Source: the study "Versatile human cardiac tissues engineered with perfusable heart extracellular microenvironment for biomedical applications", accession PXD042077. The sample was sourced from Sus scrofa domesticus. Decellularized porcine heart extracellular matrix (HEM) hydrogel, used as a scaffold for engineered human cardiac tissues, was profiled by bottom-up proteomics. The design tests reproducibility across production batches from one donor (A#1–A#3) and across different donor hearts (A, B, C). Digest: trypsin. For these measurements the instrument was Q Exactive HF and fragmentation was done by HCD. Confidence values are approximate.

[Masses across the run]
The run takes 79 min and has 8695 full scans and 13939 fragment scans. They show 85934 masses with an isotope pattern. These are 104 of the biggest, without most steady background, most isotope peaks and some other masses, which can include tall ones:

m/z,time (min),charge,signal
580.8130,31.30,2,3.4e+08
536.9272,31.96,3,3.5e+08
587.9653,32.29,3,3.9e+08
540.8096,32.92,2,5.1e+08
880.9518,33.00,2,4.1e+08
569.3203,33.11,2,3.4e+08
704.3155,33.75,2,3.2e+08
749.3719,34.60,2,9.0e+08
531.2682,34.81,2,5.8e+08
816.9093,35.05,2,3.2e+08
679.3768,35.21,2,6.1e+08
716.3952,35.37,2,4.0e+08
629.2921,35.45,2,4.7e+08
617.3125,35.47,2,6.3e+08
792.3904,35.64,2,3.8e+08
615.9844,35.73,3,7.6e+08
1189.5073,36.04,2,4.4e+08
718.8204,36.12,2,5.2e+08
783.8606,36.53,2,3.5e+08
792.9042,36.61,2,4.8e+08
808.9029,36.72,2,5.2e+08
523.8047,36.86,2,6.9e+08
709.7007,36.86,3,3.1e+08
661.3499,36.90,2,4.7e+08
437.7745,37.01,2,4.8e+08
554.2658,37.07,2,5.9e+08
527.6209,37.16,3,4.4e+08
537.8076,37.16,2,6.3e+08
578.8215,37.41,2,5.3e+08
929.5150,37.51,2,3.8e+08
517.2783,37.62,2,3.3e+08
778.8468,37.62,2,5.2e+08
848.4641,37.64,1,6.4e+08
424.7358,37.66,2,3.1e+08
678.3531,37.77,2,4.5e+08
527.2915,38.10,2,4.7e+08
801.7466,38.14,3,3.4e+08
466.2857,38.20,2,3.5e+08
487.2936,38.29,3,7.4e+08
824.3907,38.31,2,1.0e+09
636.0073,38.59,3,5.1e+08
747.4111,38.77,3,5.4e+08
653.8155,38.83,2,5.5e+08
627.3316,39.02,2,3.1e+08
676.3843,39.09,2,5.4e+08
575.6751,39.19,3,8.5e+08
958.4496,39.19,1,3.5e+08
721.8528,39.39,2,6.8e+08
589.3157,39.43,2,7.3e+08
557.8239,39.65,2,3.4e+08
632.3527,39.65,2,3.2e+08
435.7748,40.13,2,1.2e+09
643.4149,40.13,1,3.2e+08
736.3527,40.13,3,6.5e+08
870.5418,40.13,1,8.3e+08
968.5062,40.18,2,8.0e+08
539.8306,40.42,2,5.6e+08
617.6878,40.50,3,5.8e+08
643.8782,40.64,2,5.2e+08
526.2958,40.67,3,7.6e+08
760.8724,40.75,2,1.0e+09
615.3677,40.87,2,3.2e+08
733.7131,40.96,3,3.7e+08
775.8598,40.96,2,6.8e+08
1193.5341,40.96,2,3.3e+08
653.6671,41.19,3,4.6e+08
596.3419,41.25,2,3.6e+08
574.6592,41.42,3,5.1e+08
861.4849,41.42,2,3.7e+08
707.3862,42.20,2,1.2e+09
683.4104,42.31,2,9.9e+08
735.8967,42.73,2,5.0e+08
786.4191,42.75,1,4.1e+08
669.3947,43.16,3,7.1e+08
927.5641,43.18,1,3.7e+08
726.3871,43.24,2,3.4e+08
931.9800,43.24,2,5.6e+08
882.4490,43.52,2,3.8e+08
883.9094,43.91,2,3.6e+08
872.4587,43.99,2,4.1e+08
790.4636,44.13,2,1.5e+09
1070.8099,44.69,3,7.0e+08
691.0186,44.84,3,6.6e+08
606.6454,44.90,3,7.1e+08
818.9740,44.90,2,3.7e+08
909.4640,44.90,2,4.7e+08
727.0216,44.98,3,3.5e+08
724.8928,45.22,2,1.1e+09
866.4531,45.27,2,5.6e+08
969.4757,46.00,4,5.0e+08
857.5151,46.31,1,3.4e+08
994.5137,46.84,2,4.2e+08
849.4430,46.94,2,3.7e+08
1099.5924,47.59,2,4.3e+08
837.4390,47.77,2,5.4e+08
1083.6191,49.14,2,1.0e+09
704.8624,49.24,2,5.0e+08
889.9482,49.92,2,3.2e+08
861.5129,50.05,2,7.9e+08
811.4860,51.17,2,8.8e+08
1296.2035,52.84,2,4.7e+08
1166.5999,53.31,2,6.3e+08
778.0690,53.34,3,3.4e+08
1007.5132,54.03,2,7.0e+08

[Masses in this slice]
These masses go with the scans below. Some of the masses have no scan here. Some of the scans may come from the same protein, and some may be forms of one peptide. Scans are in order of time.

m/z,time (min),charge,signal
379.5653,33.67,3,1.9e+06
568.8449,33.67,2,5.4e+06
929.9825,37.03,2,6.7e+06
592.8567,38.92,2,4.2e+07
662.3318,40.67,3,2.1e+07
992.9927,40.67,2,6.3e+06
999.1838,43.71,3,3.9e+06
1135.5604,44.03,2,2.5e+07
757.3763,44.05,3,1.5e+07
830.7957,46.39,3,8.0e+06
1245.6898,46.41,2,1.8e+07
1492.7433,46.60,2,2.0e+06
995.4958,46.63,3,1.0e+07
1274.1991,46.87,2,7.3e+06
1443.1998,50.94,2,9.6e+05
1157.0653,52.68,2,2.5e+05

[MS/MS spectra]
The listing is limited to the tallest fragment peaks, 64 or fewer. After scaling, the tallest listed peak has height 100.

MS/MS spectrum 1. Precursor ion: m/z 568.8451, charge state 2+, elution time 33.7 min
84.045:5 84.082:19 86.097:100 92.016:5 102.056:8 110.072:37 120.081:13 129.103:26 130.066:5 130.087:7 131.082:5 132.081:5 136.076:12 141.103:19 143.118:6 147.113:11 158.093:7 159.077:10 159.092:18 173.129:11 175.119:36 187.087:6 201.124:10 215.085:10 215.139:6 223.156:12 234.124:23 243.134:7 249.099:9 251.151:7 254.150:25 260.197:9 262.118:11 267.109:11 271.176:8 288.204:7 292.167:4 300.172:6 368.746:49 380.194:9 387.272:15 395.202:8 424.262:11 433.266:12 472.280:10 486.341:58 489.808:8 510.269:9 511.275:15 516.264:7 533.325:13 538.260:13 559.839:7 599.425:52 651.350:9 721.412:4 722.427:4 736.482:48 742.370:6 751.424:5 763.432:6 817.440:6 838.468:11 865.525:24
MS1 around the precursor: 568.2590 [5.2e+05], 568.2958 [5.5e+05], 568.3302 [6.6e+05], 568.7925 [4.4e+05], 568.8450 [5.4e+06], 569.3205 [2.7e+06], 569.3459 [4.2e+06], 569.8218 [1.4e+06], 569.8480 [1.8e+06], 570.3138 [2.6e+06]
Proposed peptide: ASLEHIVVIR (confidence 0.99)
Peaks accounted for:
E-18 immonium: 84.045
L/I immonium: 86.097
E immonium: 102.056
H immonium: 110.072
a2: 131.082
y1-17: 158.093
b2: 159.077
internal SL-28: 173.129
y1: 175.119
internal SL: 201.124
internal LE-28: 215.139
internal HI-28: 223.156
internal LE: 243.134
internal EH-18: 249.099
internal HI: 251.151
b3-18: 254.150
internal EH: 267.109
y2-17: 271.176
y2: 288.204
y6(2+): 368.746
internal LEH: 380.194
y3: 387.272
y7-18(2+): 424.262
y7(2+): 433.266
y4: 486.341
y8(2+): 489.808
a5: 510.269
y9(2+): 533.325
b5: 538.260
prec-18(2+): 559.839
y5: 599.425
b6: 651.350
y6: 736.482
y7: 865.525

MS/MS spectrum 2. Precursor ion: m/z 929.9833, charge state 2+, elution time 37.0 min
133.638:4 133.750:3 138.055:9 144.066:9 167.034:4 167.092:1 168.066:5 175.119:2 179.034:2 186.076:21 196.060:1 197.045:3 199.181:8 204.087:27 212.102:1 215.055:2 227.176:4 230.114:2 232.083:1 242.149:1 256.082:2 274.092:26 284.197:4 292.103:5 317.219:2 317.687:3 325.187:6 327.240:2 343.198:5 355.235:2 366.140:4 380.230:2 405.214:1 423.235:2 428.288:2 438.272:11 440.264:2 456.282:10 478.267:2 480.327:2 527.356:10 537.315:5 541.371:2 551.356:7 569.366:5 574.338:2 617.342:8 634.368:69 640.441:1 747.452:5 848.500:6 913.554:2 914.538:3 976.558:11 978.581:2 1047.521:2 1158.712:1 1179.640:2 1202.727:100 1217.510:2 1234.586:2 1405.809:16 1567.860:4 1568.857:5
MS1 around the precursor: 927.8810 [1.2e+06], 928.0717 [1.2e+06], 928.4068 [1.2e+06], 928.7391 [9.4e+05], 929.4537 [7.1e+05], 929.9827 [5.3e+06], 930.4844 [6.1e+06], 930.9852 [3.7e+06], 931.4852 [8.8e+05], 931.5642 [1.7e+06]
Proposed peptide: IIGAT[Glycan:O-HexNAc1Hex1NeuAc1]IPPPPAR (confidence 0.90)
Peaks accounted for:
oxonium HexNAc fragment: 138.055
oxonium HexNAc fragment: 144.066
oxonium HexNAc-2H2O: 168.066
y1: 175.119
oxonium HexNAc-H2O: 186.076
a2: 199.181
oxonium HexNAc: 204.087
internal GAT-18: 212.102
b2: 227.176
internal GAT: 230.114
internal IGA: 242.149
oxonium NeuAc-H2O: 274.092
b3: 284.197
oxonium NeuAc: 292.103
y6(2+): 317.687
a4: 327.240
internal IGAT: 343.198
b4: 355.235
oxonium HexHexNAc: 366.140
y4-17: 423.235
a5: 428.288
b5-18: 438.272
y4: 440.264
b5: 456.282
y5: 537.315
a6: 541.371
b6-18: 551.356
b6: 569.366
y6-17: 617.342
y6: 634.368
y7: 747.452
y8: 848.500
y10: 976.558
Y0: 1202.727
Y1: 1405.809

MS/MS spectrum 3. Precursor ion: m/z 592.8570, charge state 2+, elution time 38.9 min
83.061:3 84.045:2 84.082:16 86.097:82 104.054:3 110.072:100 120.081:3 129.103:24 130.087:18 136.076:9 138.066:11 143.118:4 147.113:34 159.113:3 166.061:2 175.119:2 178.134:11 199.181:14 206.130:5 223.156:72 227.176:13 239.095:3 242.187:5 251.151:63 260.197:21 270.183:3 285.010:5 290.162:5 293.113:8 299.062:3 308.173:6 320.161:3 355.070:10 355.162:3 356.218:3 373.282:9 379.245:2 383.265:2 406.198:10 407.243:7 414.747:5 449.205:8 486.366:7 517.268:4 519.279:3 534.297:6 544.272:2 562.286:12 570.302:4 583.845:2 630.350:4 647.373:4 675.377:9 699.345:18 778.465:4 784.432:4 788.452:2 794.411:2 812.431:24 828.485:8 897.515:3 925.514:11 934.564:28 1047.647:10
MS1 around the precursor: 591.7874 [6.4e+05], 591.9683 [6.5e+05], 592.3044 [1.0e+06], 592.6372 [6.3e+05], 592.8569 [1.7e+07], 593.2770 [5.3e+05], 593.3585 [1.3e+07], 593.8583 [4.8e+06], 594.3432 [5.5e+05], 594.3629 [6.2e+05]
Proposed peptide: HLGVYELLLK (confidence 0.99)
Peaks accounted for:
E-18 immonium: 84.045
K-17 immonium: 84.082
L/I immonium: 86.097
H immonium: 110.072
y1-18: 129.103
y1-17: 130.087
Y immonium: 136.076
y1: 147.113
internal LL-28: 199.181
a2: 223.156
internal LL: 227.176
y2-18: 242.187
b2: 251.151
y2: 260.197
internal LGV: 270.183
b3-18: 290.162
internal YE: 293.113
b3: 308.173
internal GVY: 320.161
internal ELL: 356.218
y3: 373.282
a4: 379.245
internal YEL: 406.198
b4: 407.243
internal GVYE: 449.205
y4: 486.366
internal YELL: 519.279
b5: 570.302
prec-18(2+): 583.845
b6: 699.345
y6: 778.465
a7: 784.432
b7: 812.431
a8: 897.515
b8: 925.514
y8: 934.564
y9: 1047.647

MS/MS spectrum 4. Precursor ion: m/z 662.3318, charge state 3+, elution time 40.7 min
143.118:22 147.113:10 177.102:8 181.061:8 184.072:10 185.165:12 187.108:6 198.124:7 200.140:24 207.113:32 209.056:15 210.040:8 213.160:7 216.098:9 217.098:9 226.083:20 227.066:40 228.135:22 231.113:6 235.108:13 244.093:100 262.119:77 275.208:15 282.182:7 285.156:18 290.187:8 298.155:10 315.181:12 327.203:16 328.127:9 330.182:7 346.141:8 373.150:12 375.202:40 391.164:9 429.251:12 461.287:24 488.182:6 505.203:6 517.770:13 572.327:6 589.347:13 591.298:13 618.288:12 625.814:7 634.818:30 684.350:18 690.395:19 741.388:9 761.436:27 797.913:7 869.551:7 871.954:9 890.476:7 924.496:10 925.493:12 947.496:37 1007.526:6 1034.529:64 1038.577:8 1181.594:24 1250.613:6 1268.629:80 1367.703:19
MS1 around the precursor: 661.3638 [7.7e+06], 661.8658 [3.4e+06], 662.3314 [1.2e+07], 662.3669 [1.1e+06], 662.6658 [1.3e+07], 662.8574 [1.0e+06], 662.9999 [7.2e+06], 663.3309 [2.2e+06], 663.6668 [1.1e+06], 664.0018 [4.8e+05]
Proposed peptide: DQFNLVSFSGEATQWKK (confidence 0.99)
Peaks accounted for:
y1: 147.113
internal LV-28: 185.165
internal VS: 187.108
internal NL-28: 200.140
internal SF-28: 207.113
internal LV: 213.160
a2: 216.098
internal SF-18: 217.098
b2-18: 226.083
b2-17: 227.066
internal NL: 228.135
internal SF: 235.108
b2: 244.093
internal FN: 262.119
y2: 275.208
internal WK: 315.181
internal NLV: 327.203
b3-18: 373.150
internal FNL: 375.202
b3: 391.164
y3: 461.287
b4-17: 488.182
b4: 505.203
y9(2+): 517.770
y4: 589.347
y10(2+): 591.298
b5: 618.288
y11-18(2+): 625.814
y11(2+): 634.818
y12(2+): 684.350
y5: 690.395
y6: 761.436
y14(2+): 797.913
y7: 890.476
y8: 947.496
y9: 1034.529
y10: 1181.594
y11-18: 1250.613
y11: 1268.629
y12: 1367.703

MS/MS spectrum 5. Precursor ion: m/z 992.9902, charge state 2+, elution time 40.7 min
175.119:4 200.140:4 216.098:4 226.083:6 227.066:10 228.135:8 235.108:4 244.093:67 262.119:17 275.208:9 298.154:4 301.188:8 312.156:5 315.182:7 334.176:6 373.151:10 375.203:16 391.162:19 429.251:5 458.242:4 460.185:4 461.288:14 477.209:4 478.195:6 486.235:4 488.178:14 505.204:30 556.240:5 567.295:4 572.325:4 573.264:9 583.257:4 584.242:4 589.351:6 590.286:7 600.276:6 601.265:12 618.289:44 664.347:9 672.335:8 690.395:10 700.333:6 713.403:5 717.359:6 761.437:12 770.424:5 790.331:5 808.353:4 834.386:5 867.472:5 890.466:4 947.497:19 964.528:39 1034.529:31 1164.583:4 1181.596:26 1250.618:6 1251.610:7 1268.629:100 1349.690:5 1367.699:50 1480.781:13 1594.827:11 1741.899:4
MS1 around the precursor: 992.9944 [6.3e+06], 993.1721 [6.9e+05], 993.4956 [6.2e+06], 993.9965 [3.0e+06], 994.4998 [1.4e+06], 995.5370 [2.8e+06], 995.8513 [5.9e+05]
The same neutral mass as scan 4, at another charge and at about the same time. Shared peaks include scan 4's y4, y5, y6, y8, y9, y10, y11 and y12.
Proposed peptide: DQFNLVSFSGEATQWKK (confidence 0.99)
Peaks accounted for:
internal NL-28: 200.140
a2: 216.098
b2-18: 226.083
b2-17: 227.066
internal NL: 228.135
internal SF: 235.108
b2: 244.093
internal FN: 262.119
y2: 275.208
internal WK: 315.182
internal VSF: 334.176
b3-18: 373.151
internal FNL: 375.203
b3: 391.162
y3: 461.288
a4: 477.209
b4-17: 488.178
b4: 505.204
y4-17: 572.325
y4: 589.351
b5-18: 600.276
b5-17: 601.265
b5: 618.289
y5: 690.395
b6-17: 700.333
b6: 717.359
y6: 761.437
y8: 947.497
y9: 1034.529
y10: 1181.596
y11-18: 1250.618
y11-17: 1251.610
y11: 1268.629
y12-18: 1349.690
y12: 1367.699
y13: 1480.781
y14: 1594.827
y15: 1741.899

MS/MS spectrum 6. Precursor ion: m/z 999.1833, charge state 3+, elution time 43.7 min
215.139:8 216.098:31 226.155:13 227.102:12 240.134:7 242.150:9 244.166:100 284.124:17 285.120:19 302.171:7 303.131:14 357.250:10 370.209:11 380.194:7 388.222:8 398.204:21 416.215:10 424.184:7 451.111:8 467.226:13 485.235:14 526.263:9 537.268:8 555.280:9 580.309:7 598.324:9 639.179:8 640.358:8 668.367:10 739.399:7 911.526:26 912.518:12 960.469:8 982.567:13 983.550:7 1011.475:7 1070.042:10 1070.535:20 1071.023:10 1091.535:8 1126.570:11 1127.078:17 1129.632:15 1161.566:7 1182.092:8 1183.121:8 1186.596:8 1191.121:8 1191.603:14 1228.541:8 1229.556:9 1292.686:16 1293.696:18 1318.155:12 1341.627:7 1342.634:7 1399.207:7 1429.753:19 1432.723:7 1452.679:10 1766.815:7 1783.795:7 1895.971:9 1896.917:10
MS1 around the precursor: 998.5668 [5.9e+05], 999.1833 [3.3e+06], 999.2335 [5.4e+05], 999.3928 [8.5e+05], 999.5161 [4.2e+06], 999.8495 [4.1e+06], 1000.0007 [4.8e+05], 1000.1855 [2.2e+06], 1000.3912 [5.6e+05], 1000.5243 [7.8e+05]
Proposed peptide: TVTGGSIQIENGYFVHYFAPEGLSAIPK (confidence 0.90)
Peaks accounted for:
internal TGG: 216.098
y2-18: 226.155
y2: 244.166
internal PEG: 284.124
b3: 302.171
internal TGGS: 303.131
y3: 357.250
a5: 388.222
b5-18: 398.204
b5: 416.215
b6-18: 485.235
internal PEGLSA: 555.280
b7-18: 598.324
y9: 911.526
y10: 982.567
y19(2+): 1070.042
y19(2+) 13C: 1070.535
b20(2+): 1091.535
y20(2+): 1126.570
y20(2+) 13C: 1127.078
y11: 1129.632
y21-17(2+): 1182.092
y12: 1292.686
y12 13C: 1293.696
y13: 1429.753
y17: 1895.971

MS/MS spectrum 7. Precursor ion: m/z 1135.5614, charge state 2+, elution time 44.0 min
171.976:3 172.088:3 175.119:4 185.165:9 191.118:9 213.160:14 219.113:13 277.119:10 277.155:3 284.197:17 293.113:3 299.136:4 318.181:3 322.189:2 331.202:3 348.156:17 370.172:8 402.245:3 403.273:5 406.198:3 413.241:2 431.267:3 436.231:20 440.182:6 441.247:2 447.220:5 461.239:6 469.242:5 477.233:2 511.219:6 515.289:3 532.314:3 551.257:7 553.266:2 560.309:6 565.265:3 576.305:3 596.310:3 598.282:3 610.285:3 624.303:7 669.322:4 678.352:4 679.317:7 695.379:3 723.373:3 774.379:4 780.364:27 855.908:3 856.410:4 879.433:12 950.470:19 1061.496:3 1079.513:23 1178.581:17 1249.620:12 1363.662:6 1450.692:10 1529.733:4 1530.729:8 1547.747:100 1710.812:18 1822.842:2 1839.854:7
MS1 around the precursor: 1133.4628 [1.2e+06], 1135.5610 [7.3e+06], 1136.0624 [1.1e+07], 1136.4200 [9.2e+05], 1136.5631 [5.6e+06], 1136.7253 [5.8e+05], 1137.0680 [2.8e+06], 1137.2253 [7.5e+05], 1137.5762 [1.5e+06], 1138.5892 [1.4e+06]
Proposed peptide: LVAFEYPSNAVEAVTQDNFR (confidence 0.99)
Peaks accounted for:
y1: 175.119
a2: 185.165
internal AF-28: 191.118
b2: 213.160
internal AF: 219.113
internal FE: 277.119
b3: 284.197
internal EY: 293.113
internal PSN: 299.136
internal VAF: 318.181
y2: 322.189
internal AFE: 348.156
internal PSNA: 370.172
a4: 403.273
b4: 431.267
y3: 436.231
internal FEY: 440.182
internal PSNAV: 469.242
internal AFEY: 511.219
a5: 532.314
y4: 551.257
b5: 560.309
internal PSNAVE: 598.282
y5: 679.317
a6: 695.379
b6: 723.373
y14(2+): 774.379
y6: 780.364
y15(2+): 855.908
y15(2+) 13C: 856.410
y7: 879.433
y8: 950.470
y9-18: 1061.496
y9: 1079.513
y10: 1178.581
y11: 1249.620
y12: 1363.662
y13: 1450.692
y14-18: 1529.733
y14-17: 1530.729
y14: 1547.747
y15: 1710.812
y16-17: 1822.842
y16: 1839.854

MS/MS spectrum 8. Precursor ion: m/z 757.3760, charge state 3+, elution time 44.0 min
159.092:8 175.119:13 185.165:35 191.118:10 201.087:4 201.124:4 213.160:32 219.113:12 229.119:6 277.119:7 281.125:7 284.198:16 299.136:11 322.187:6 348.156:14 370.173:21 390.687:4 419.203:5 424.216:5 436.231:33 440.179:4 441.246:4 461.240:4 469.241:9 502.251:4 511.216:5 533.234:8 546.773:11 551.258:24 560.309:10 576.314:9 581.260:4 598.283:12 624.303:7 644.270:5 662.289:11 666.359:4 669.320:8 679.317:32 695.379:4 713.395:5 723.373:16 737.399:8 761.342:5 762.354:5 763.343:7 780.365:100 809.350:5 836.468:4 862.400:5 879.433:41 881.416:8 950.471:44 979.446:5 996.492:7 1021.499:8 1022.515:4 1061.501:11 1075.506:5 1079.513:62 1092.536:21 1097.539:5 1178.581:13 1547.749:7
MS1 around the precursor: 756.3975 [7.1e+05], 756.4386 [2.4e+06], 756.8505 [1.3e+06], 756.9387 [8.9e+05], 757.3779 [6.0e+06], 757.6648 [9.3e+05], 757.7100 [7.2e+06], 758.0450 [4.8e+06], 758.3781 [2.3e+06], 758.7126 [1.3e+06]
Same neutral mass as scan 7, in a different charge state and at about the same time. Shared peaks include that scan's y4, y5, y6, y7, y8, y9, y10 and y14.
Proposed peptide: LVAFEYPSNAVEAVTQDNFR (confidence 0.99)
Peaks accounted for:
y1: 175.119
a2: 185.165
internal AF-28: 191.118
internal EA: 201.087
internal VT: 201.124
b2: 213.160
internal AF: 219.113
internal VE: 229.119
internal FE: 277.119
internal PSN-18: 281.125
b3: 284.198
internal PSN: 299.136
y2: 322.187
internal AFE: 348.156
internal PSNA: 370.173
y6(2+): 390.687
y3-17: 419.203
y3: 436.231
internal FEY: 440.179
internal PSNAV: 469.241
internal AFEY: 511.216
y4: 551.258
b5: 560.309
internal PSNAVE: 598.283
y5-17: 662.289
y5: 679.317
a6: 695.379
b6: 723.373
y6-18: 762.354
y6-17: 763.343
y6: 780.365
y7-17: 862.400
y7: 879.433
y8: 950.471
b9: 1021.499
y9-18: 1061.501
b10-17: 1075.506
y9: 1079.513
b10: 1092.536
y10: 1178.581
y14: 1547.749

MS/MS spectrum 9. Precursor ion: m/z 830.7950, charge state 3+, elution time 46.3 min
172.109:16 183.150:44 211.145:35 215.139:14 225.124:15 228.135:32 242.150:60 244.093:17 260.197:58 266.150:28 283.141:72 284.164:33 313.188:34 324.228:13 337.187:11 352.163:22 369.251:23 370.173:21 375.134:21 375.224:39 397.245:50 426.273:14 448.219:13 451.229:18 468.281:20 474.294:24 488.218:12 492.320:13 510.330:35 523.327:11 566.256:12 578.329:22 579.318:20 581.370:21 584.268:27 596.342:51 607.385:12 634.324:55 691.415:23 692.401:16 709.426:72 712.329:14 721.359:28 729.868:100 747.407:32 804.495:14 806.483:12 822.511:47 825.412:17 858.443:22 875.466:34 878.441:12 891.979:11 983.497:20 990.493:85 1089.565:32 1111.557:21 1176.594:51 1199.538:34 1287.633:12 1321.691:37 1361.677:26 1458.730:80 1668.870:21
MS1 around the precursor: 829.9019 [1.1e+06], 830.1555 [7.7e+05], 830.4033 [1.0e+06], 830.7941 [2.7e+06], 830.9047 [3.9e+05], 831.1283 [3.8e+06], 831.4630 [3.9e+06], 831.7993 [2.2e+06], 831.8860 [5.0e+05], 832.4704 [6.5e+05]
Proposed peptide: IQAPSVILPLPGQSVDQLC[Carbamidomethyl]VDLK (confidence 0.99)
Peaks accounted for:
internal LP-28: 183.150
internal LP: 211.145
b2-17: 225.124
b2: 242.150
internal DQ: 244.093
y2: 260.197
internal PGQ: 283.141
b3: 313.188
internal ILP: 324.228
internal PGQS: 370.173
internal C[Carbamidomethyl]VD: 375.134
y3: 375.224
internal PSVI: 397.245
y4: 474.294
internal LC[Carbamidomethyl]VD: 488.218
internal PSVIL: 510.330
b6-18: 578.329
b6-17: 579.318
internal PGQSVD: 584.268
b6: 596.342
internal PSVILP: 607.385
y5: 634.324
b7-18: 691.415
b7-17: 692.401
b7: 709.426
y13-17(2+): 721.359
y13(2+): 729.868
y6: 747.407
b8-18: 804.495
b8: 822.511
y7-17: 858.443
y7: 875.466
y8: 990.493
y9: 1089.565
y10: 1176.594
y11-17: 1287.633
y12: 1361.677
y13: 1458.730
y15: 1668.870

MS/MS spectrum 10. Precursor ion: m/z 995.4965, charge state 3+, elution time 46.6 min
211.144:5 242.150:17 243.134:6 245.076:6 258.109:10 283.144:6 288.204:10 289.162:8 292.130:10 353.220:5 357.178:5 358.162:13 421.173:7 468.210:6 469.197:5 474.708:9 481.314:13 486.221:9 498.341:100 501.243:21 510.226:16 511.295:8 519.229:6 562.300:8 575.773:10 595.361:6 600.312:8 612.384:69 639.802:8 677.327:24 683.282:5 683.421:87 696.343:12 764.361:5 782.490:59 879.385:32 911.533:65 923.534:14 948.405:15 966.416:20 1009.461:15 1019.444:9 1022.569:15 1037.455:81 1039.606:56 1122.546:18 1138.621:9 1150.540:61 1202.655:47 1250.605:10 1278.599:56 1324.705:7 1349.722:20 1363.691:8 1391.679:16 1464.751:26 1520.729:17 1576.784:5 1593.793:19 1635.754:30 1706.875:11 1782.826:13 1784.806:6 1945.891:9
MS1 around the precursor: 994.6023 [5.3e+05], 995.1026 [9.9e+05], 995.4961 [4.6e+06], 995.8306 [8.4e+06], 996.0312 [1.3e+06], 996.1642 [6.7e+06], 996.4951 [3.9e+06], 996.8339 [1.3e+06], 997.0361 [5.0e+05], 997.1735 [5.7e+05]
Proposed peptide: RIYEDSDSALQLEDFYQEVANPLLR (confidence 0.99)
Peaks accounted for:
internal PL: 211.144
internal LQ: 242.150
internal LE: 243.134
internal ED: 245.076
internal QE: 258.109
y2: 288.204
internal YQ: 292.130
internal QEV: 357.178
internal LED: 358.162
internal YQE: 421.173
b8-18(2+): 474.708
y4-17: 481.314
internal QLED: 486.221
y4: 498.341
b9-18(2+): 510.226
y9-18(2+): 511.295
b9(2+): 519.229
b4: 562.300
b10(2+): 575.773
y5-17: 595.361
y5: 612.384
b11(2+): 639.802
b5: 677.327
y6: 683.421
b12(2+): 696.343
b6: 764.361
y7: 782.490
b7: 879.385
y8: 911.533
b8-18: 948.405
b8: 966.416
a9: 1009.461
b9-18: 1019.444
y9-17: 1022.569
b9: 1037.455
a10: 1122.546
b10: 1150.540
y10: 1202.655
a11: 1250.605
b11: 1278.599
y11: 1349.722
a12: 1363.691
b12: 1391.679
y12: 1464.751
b13: 1520.729
y13: 1593.793
b14: 1635.754
y14: 1706.875
b15: 1782.826
b16: 1945.891

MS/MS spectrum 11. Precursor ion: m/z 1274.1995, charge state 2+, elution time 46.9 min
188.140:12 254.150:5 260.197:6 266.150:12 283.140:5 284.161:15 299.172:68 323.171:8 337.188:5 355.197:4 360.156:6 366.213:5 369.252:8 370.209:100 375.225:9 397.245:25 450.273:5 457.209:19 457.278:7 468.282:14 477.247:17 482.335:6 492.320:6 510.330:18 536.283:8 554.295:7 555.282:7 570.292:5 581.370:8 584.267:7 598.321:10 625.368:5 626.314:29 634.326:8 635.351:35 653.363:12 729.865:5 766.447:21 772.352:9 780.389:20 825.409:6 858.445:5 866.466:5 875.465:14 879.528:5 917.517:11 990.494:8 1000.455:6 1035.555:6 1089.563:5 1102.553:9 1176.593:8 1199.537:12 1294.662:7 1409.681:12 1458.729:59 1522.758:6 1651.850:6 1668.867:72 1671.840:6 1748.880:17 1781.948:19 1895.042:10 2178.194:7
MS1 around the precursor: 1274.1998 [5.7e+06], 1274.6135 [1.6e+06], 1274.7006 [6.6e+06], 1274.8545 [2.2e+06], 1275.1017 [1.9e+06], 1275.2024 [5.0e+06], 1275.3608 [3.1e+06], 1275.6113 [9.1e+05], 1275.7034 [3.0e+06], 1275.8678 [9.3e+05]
Relative to scan 9, this peptide measures about 57.02 Da heavier. The peaks in common include that scan's y5, y7, y8, y9, y10, y13, y13(2+) and y15. Moved by the same mass: scan 9's b2 to 299.172, b3 to 370.209, b6 to 653.363, b7 to 766.447, b8 to 879.528.
Proposed peptide: [Carbamidomethyl]-IQAPSVILPLPGQSVDQLC[Carbamidomethyl]VDLK (confidence 0.75) or something unlisted (confidence 0.25)
Peaks accounted for:
y2: 260.197
internal PSV-18: 266.150
internal PGQ: 283.140
internal PSV: 284.161
b2: 299.172
internal APSV: 355.197
b3: 370.209
y3: 375.225
internal PSVI: 397.245
internal PSVIL: 510.330
b5-18: 536.283
b5: 554.295
internal PGQSVD: 584.267
a6: 625.368
y5: 634.326
b6-18: 635.351
b6: 653.363
y13(2+): 729.865
b7: 766.447
y7-17: 858.445
y7: 875.465
b8: 879.528
y8: 990.494
y9: 1089.563
y10: 1176.593
y13: 1458.729
y15-17: 1651.850
y15: 1668.867
y16: 1781.948
y17: 1895.042
y20: 2178.194

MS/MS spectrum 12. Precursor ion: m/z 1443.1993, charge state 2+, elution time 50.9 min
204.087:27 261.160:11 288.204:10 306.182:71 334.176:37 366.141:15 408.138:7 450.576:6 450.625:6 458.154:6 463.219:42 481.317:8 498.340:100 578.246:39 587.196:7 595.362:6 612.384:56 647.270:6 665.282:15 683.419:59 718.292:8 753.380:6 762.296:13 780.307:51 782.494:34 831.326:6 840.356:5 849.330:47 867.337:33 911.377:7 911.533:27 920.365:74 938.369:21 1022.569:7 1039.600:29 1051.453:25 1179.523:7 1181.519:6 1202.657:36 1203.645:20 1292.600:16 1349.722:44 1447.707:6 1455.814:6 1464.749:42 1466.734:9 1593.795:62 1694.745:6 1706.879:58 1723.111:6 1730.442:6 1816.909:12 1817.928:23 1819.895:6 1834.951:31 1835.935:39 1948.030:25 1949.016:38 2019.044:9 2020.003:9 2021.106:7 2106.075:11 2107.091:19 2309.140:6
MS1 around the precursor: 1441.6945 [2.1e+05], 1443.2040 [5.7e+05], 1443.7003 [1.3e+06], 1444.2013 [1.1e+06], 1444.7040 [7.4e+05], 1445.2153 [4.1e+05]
Relative to scan 10, this peptide measures about 99.08 Da lighter. The peaks in common include that scan's y6, y7, y8, y10, y11, y12, y13 and y14. Moved by the same mass: that scan's b4 to 463.219 (b3 here), b5 to 578.246 (b4 here), b6 to 665.282 (b5 here), b7 to 780.307 (b6 here), b8 to 867.337 (b7 here).
Proposed peptide: [Carbamidomethyl]-IYEDSDSALQLEDFYQEVANPLLR (confidence 0.75) or something unlisted (confidence 0.25)
Peaks accounted for:
y2: 288.204
a2: 306.182
b2: 334.176
internal YED: 408.138
b3: 463.219
y4-17: 481.317
y4: 498.340
b4: 578.246
y5-17: 595.362
y5: 612.384
b5-18: 647.270
b5: 665.282
y6: 683.419
b6-18: 762.296
b6: 780.307
y7: 782.494
b7-18: 849.330
b7: 867.337
y8: 911.533
b8-18: 920.365
b8: 938.369
y9-17: 1022.569
y9: 1039.600
b9: 1051.453
b10: 1179.523
y10: 1202.657
b11: 1292.600
y11: 1349.722
y12: 1464.749
y13: 1593.795
y14: 1706.879
y15-18: 1816.909
y15-17: 1817.928
y15: 1834.951
y16: 1948.030
y17: 2019.044
y18: 2106.075
y18 13C: 2107.091

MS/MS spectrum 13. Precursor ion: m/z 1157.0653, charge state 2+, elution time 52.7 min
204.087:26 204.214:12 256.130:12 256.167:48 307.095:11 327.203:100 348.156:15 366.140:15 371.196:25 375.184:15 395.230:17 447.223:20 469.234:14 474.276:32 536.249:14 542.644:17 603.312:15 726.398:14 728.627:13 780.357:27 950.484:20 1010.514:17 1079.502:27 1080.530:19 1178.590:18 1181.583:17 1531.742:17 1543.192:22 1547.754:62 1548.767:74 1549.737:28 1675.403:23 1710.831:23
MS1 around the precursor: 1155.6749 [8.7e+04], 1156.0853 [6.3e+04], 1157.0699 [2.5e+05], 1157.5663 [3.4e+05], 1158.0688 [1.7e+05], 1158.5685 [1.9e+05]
Proposed peptide: [Carbamyl]-LVAFEYPSNAVEAVTQDNFR (confidence 0.40) or something unlisted (confidence 0.60)
Peaks accounted for:
b2: 256.167
b3: 327.203
internal AFE: 348.156
internal AVEA: 371.196
internal VAFE: 447.223
b4: 474.276
b5: 603.312
y6: 780.357
y8: 950.484
y9: 1079.502
y10: 1178.590
y14: 1547.754
y14 13C: 1548.767
y15: 1710.831

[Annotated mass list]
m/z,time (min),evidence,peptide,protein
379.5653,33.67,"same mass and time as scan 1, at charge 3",ASLEHIVVIR,Inter-alpha-trypsin inhibitor heavy chain H4 isoform 1 (A0A480IL91)
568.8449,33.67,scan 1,ASLEHIVVIR,Inter-alpha-trypsin inhibitor heavy chain H4 isoform 1 (A0A480IL91)
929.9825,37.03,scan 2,IIGAT[Glycan:O-HexNAc1Hex1NeuAc1]IPPPPAR,Inter-alpha-trypsin inhibitor heavy chain H4 isoform 1 (A0A480IL91)
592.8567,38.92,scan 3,HLGVYELLLK,Inter-alpha-trypsin inhibitor heavy chain H4 isoform 1 (A0A480IL91)
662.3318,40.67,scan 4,DQFNLVSFSGEATQWKK,Inter-alpha-trypsin inhibitor heavy chain H4 isoform 1 (A0A480IL91)
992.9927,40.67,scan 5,DQFNLVSFSGEATQWKK,Inter-alpha-trypsin inhibitor heavy chain H4 isoform 1 (A0A480IL91)
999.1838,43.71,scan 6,TVTGGSIQIENGYFVHYFAPEGLSAIPK,Inter-alpha-trypsin inhibitor heavy chain H4 isoform 1 (A0A480IL91)
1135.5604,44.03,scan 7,LVAFEYPSNAVEAVTQDNFR,Inter-alpha-trypsin inhibitor heavy chain H4 isoform 1 (A0A480IL91)
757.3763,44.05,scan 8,LVAFEYPSNAVEAVTQDNFR,Inter-alpha-trypsin inhibitor heavy chain H4 isoform 1 (A0A480IL91)
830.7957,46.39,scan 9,IQAPSVILPLPGQSVDQLC[Carbamidomethyl]VDLK,Inter-alpha-trypsin inhibitor heavy chain H4 isoform 1 (A0A480IL91)
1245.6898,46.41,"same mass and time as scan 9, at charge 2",IQAPSVILPLPGQSVDQLC[Carbamidomethyl]VDLK,Inter-alpha-trypsin inhibitor heavy chain H4 isoform 1 (A0A480IL91)
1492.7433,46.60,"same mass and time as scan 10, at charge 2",RIYEDSDSALQLEDFYQEVANPLLR,Inter-alpha-trypsin inhibitor heavy chain H4 isoform 1 (A0A480IL91)
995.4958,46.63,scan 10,RIYEDSDSALQLEDFYQEVANPLLR,Inter-alpha-trypsin inhibitor heavy chain H4 isoform 1 (A0A480IL91)
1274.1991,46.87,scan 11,[Carbamidomethyl]-IQAPSVILPLPGQSVDQLC[Carbamidomethyl]VDLK (uncertain),"Inter-alpha-trypsin inhibitor heavy chain H4 isoform 1 (A0A480IL91), if the peptide is right"
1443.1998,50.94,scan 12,[Carbamidomethyl]-IYEDSDSALQLEDFYQEVANPLLR (uncertain),"Inter-alpha-trypsin inhibitor heavy chain H4 isoform 1 (A0A480IL91), if the peptide is right"
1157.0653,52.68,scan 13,[Carbamyl]-LVAFEYPSNAVEAVTQDNFR (only a guess),"Inter-alpha-trypsin inhibitor heavy chain H4 isoform 1 (A0A480IL91), if the peptide is right"

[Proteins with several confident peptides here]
- Scans 1, 2, 3, 4, 5, 6, 7, 8, 9 and 10: 8 peptides of Inter-alpha-trypsin inhibitor heavy chain H4 isoform 1 (A0A480IL91). These scans cover residues 153-162, 246-273, 308-324, 439-483, 712-746 and 791-800 of its 925 residues. Scans 11, 12 and 13 may belong here too.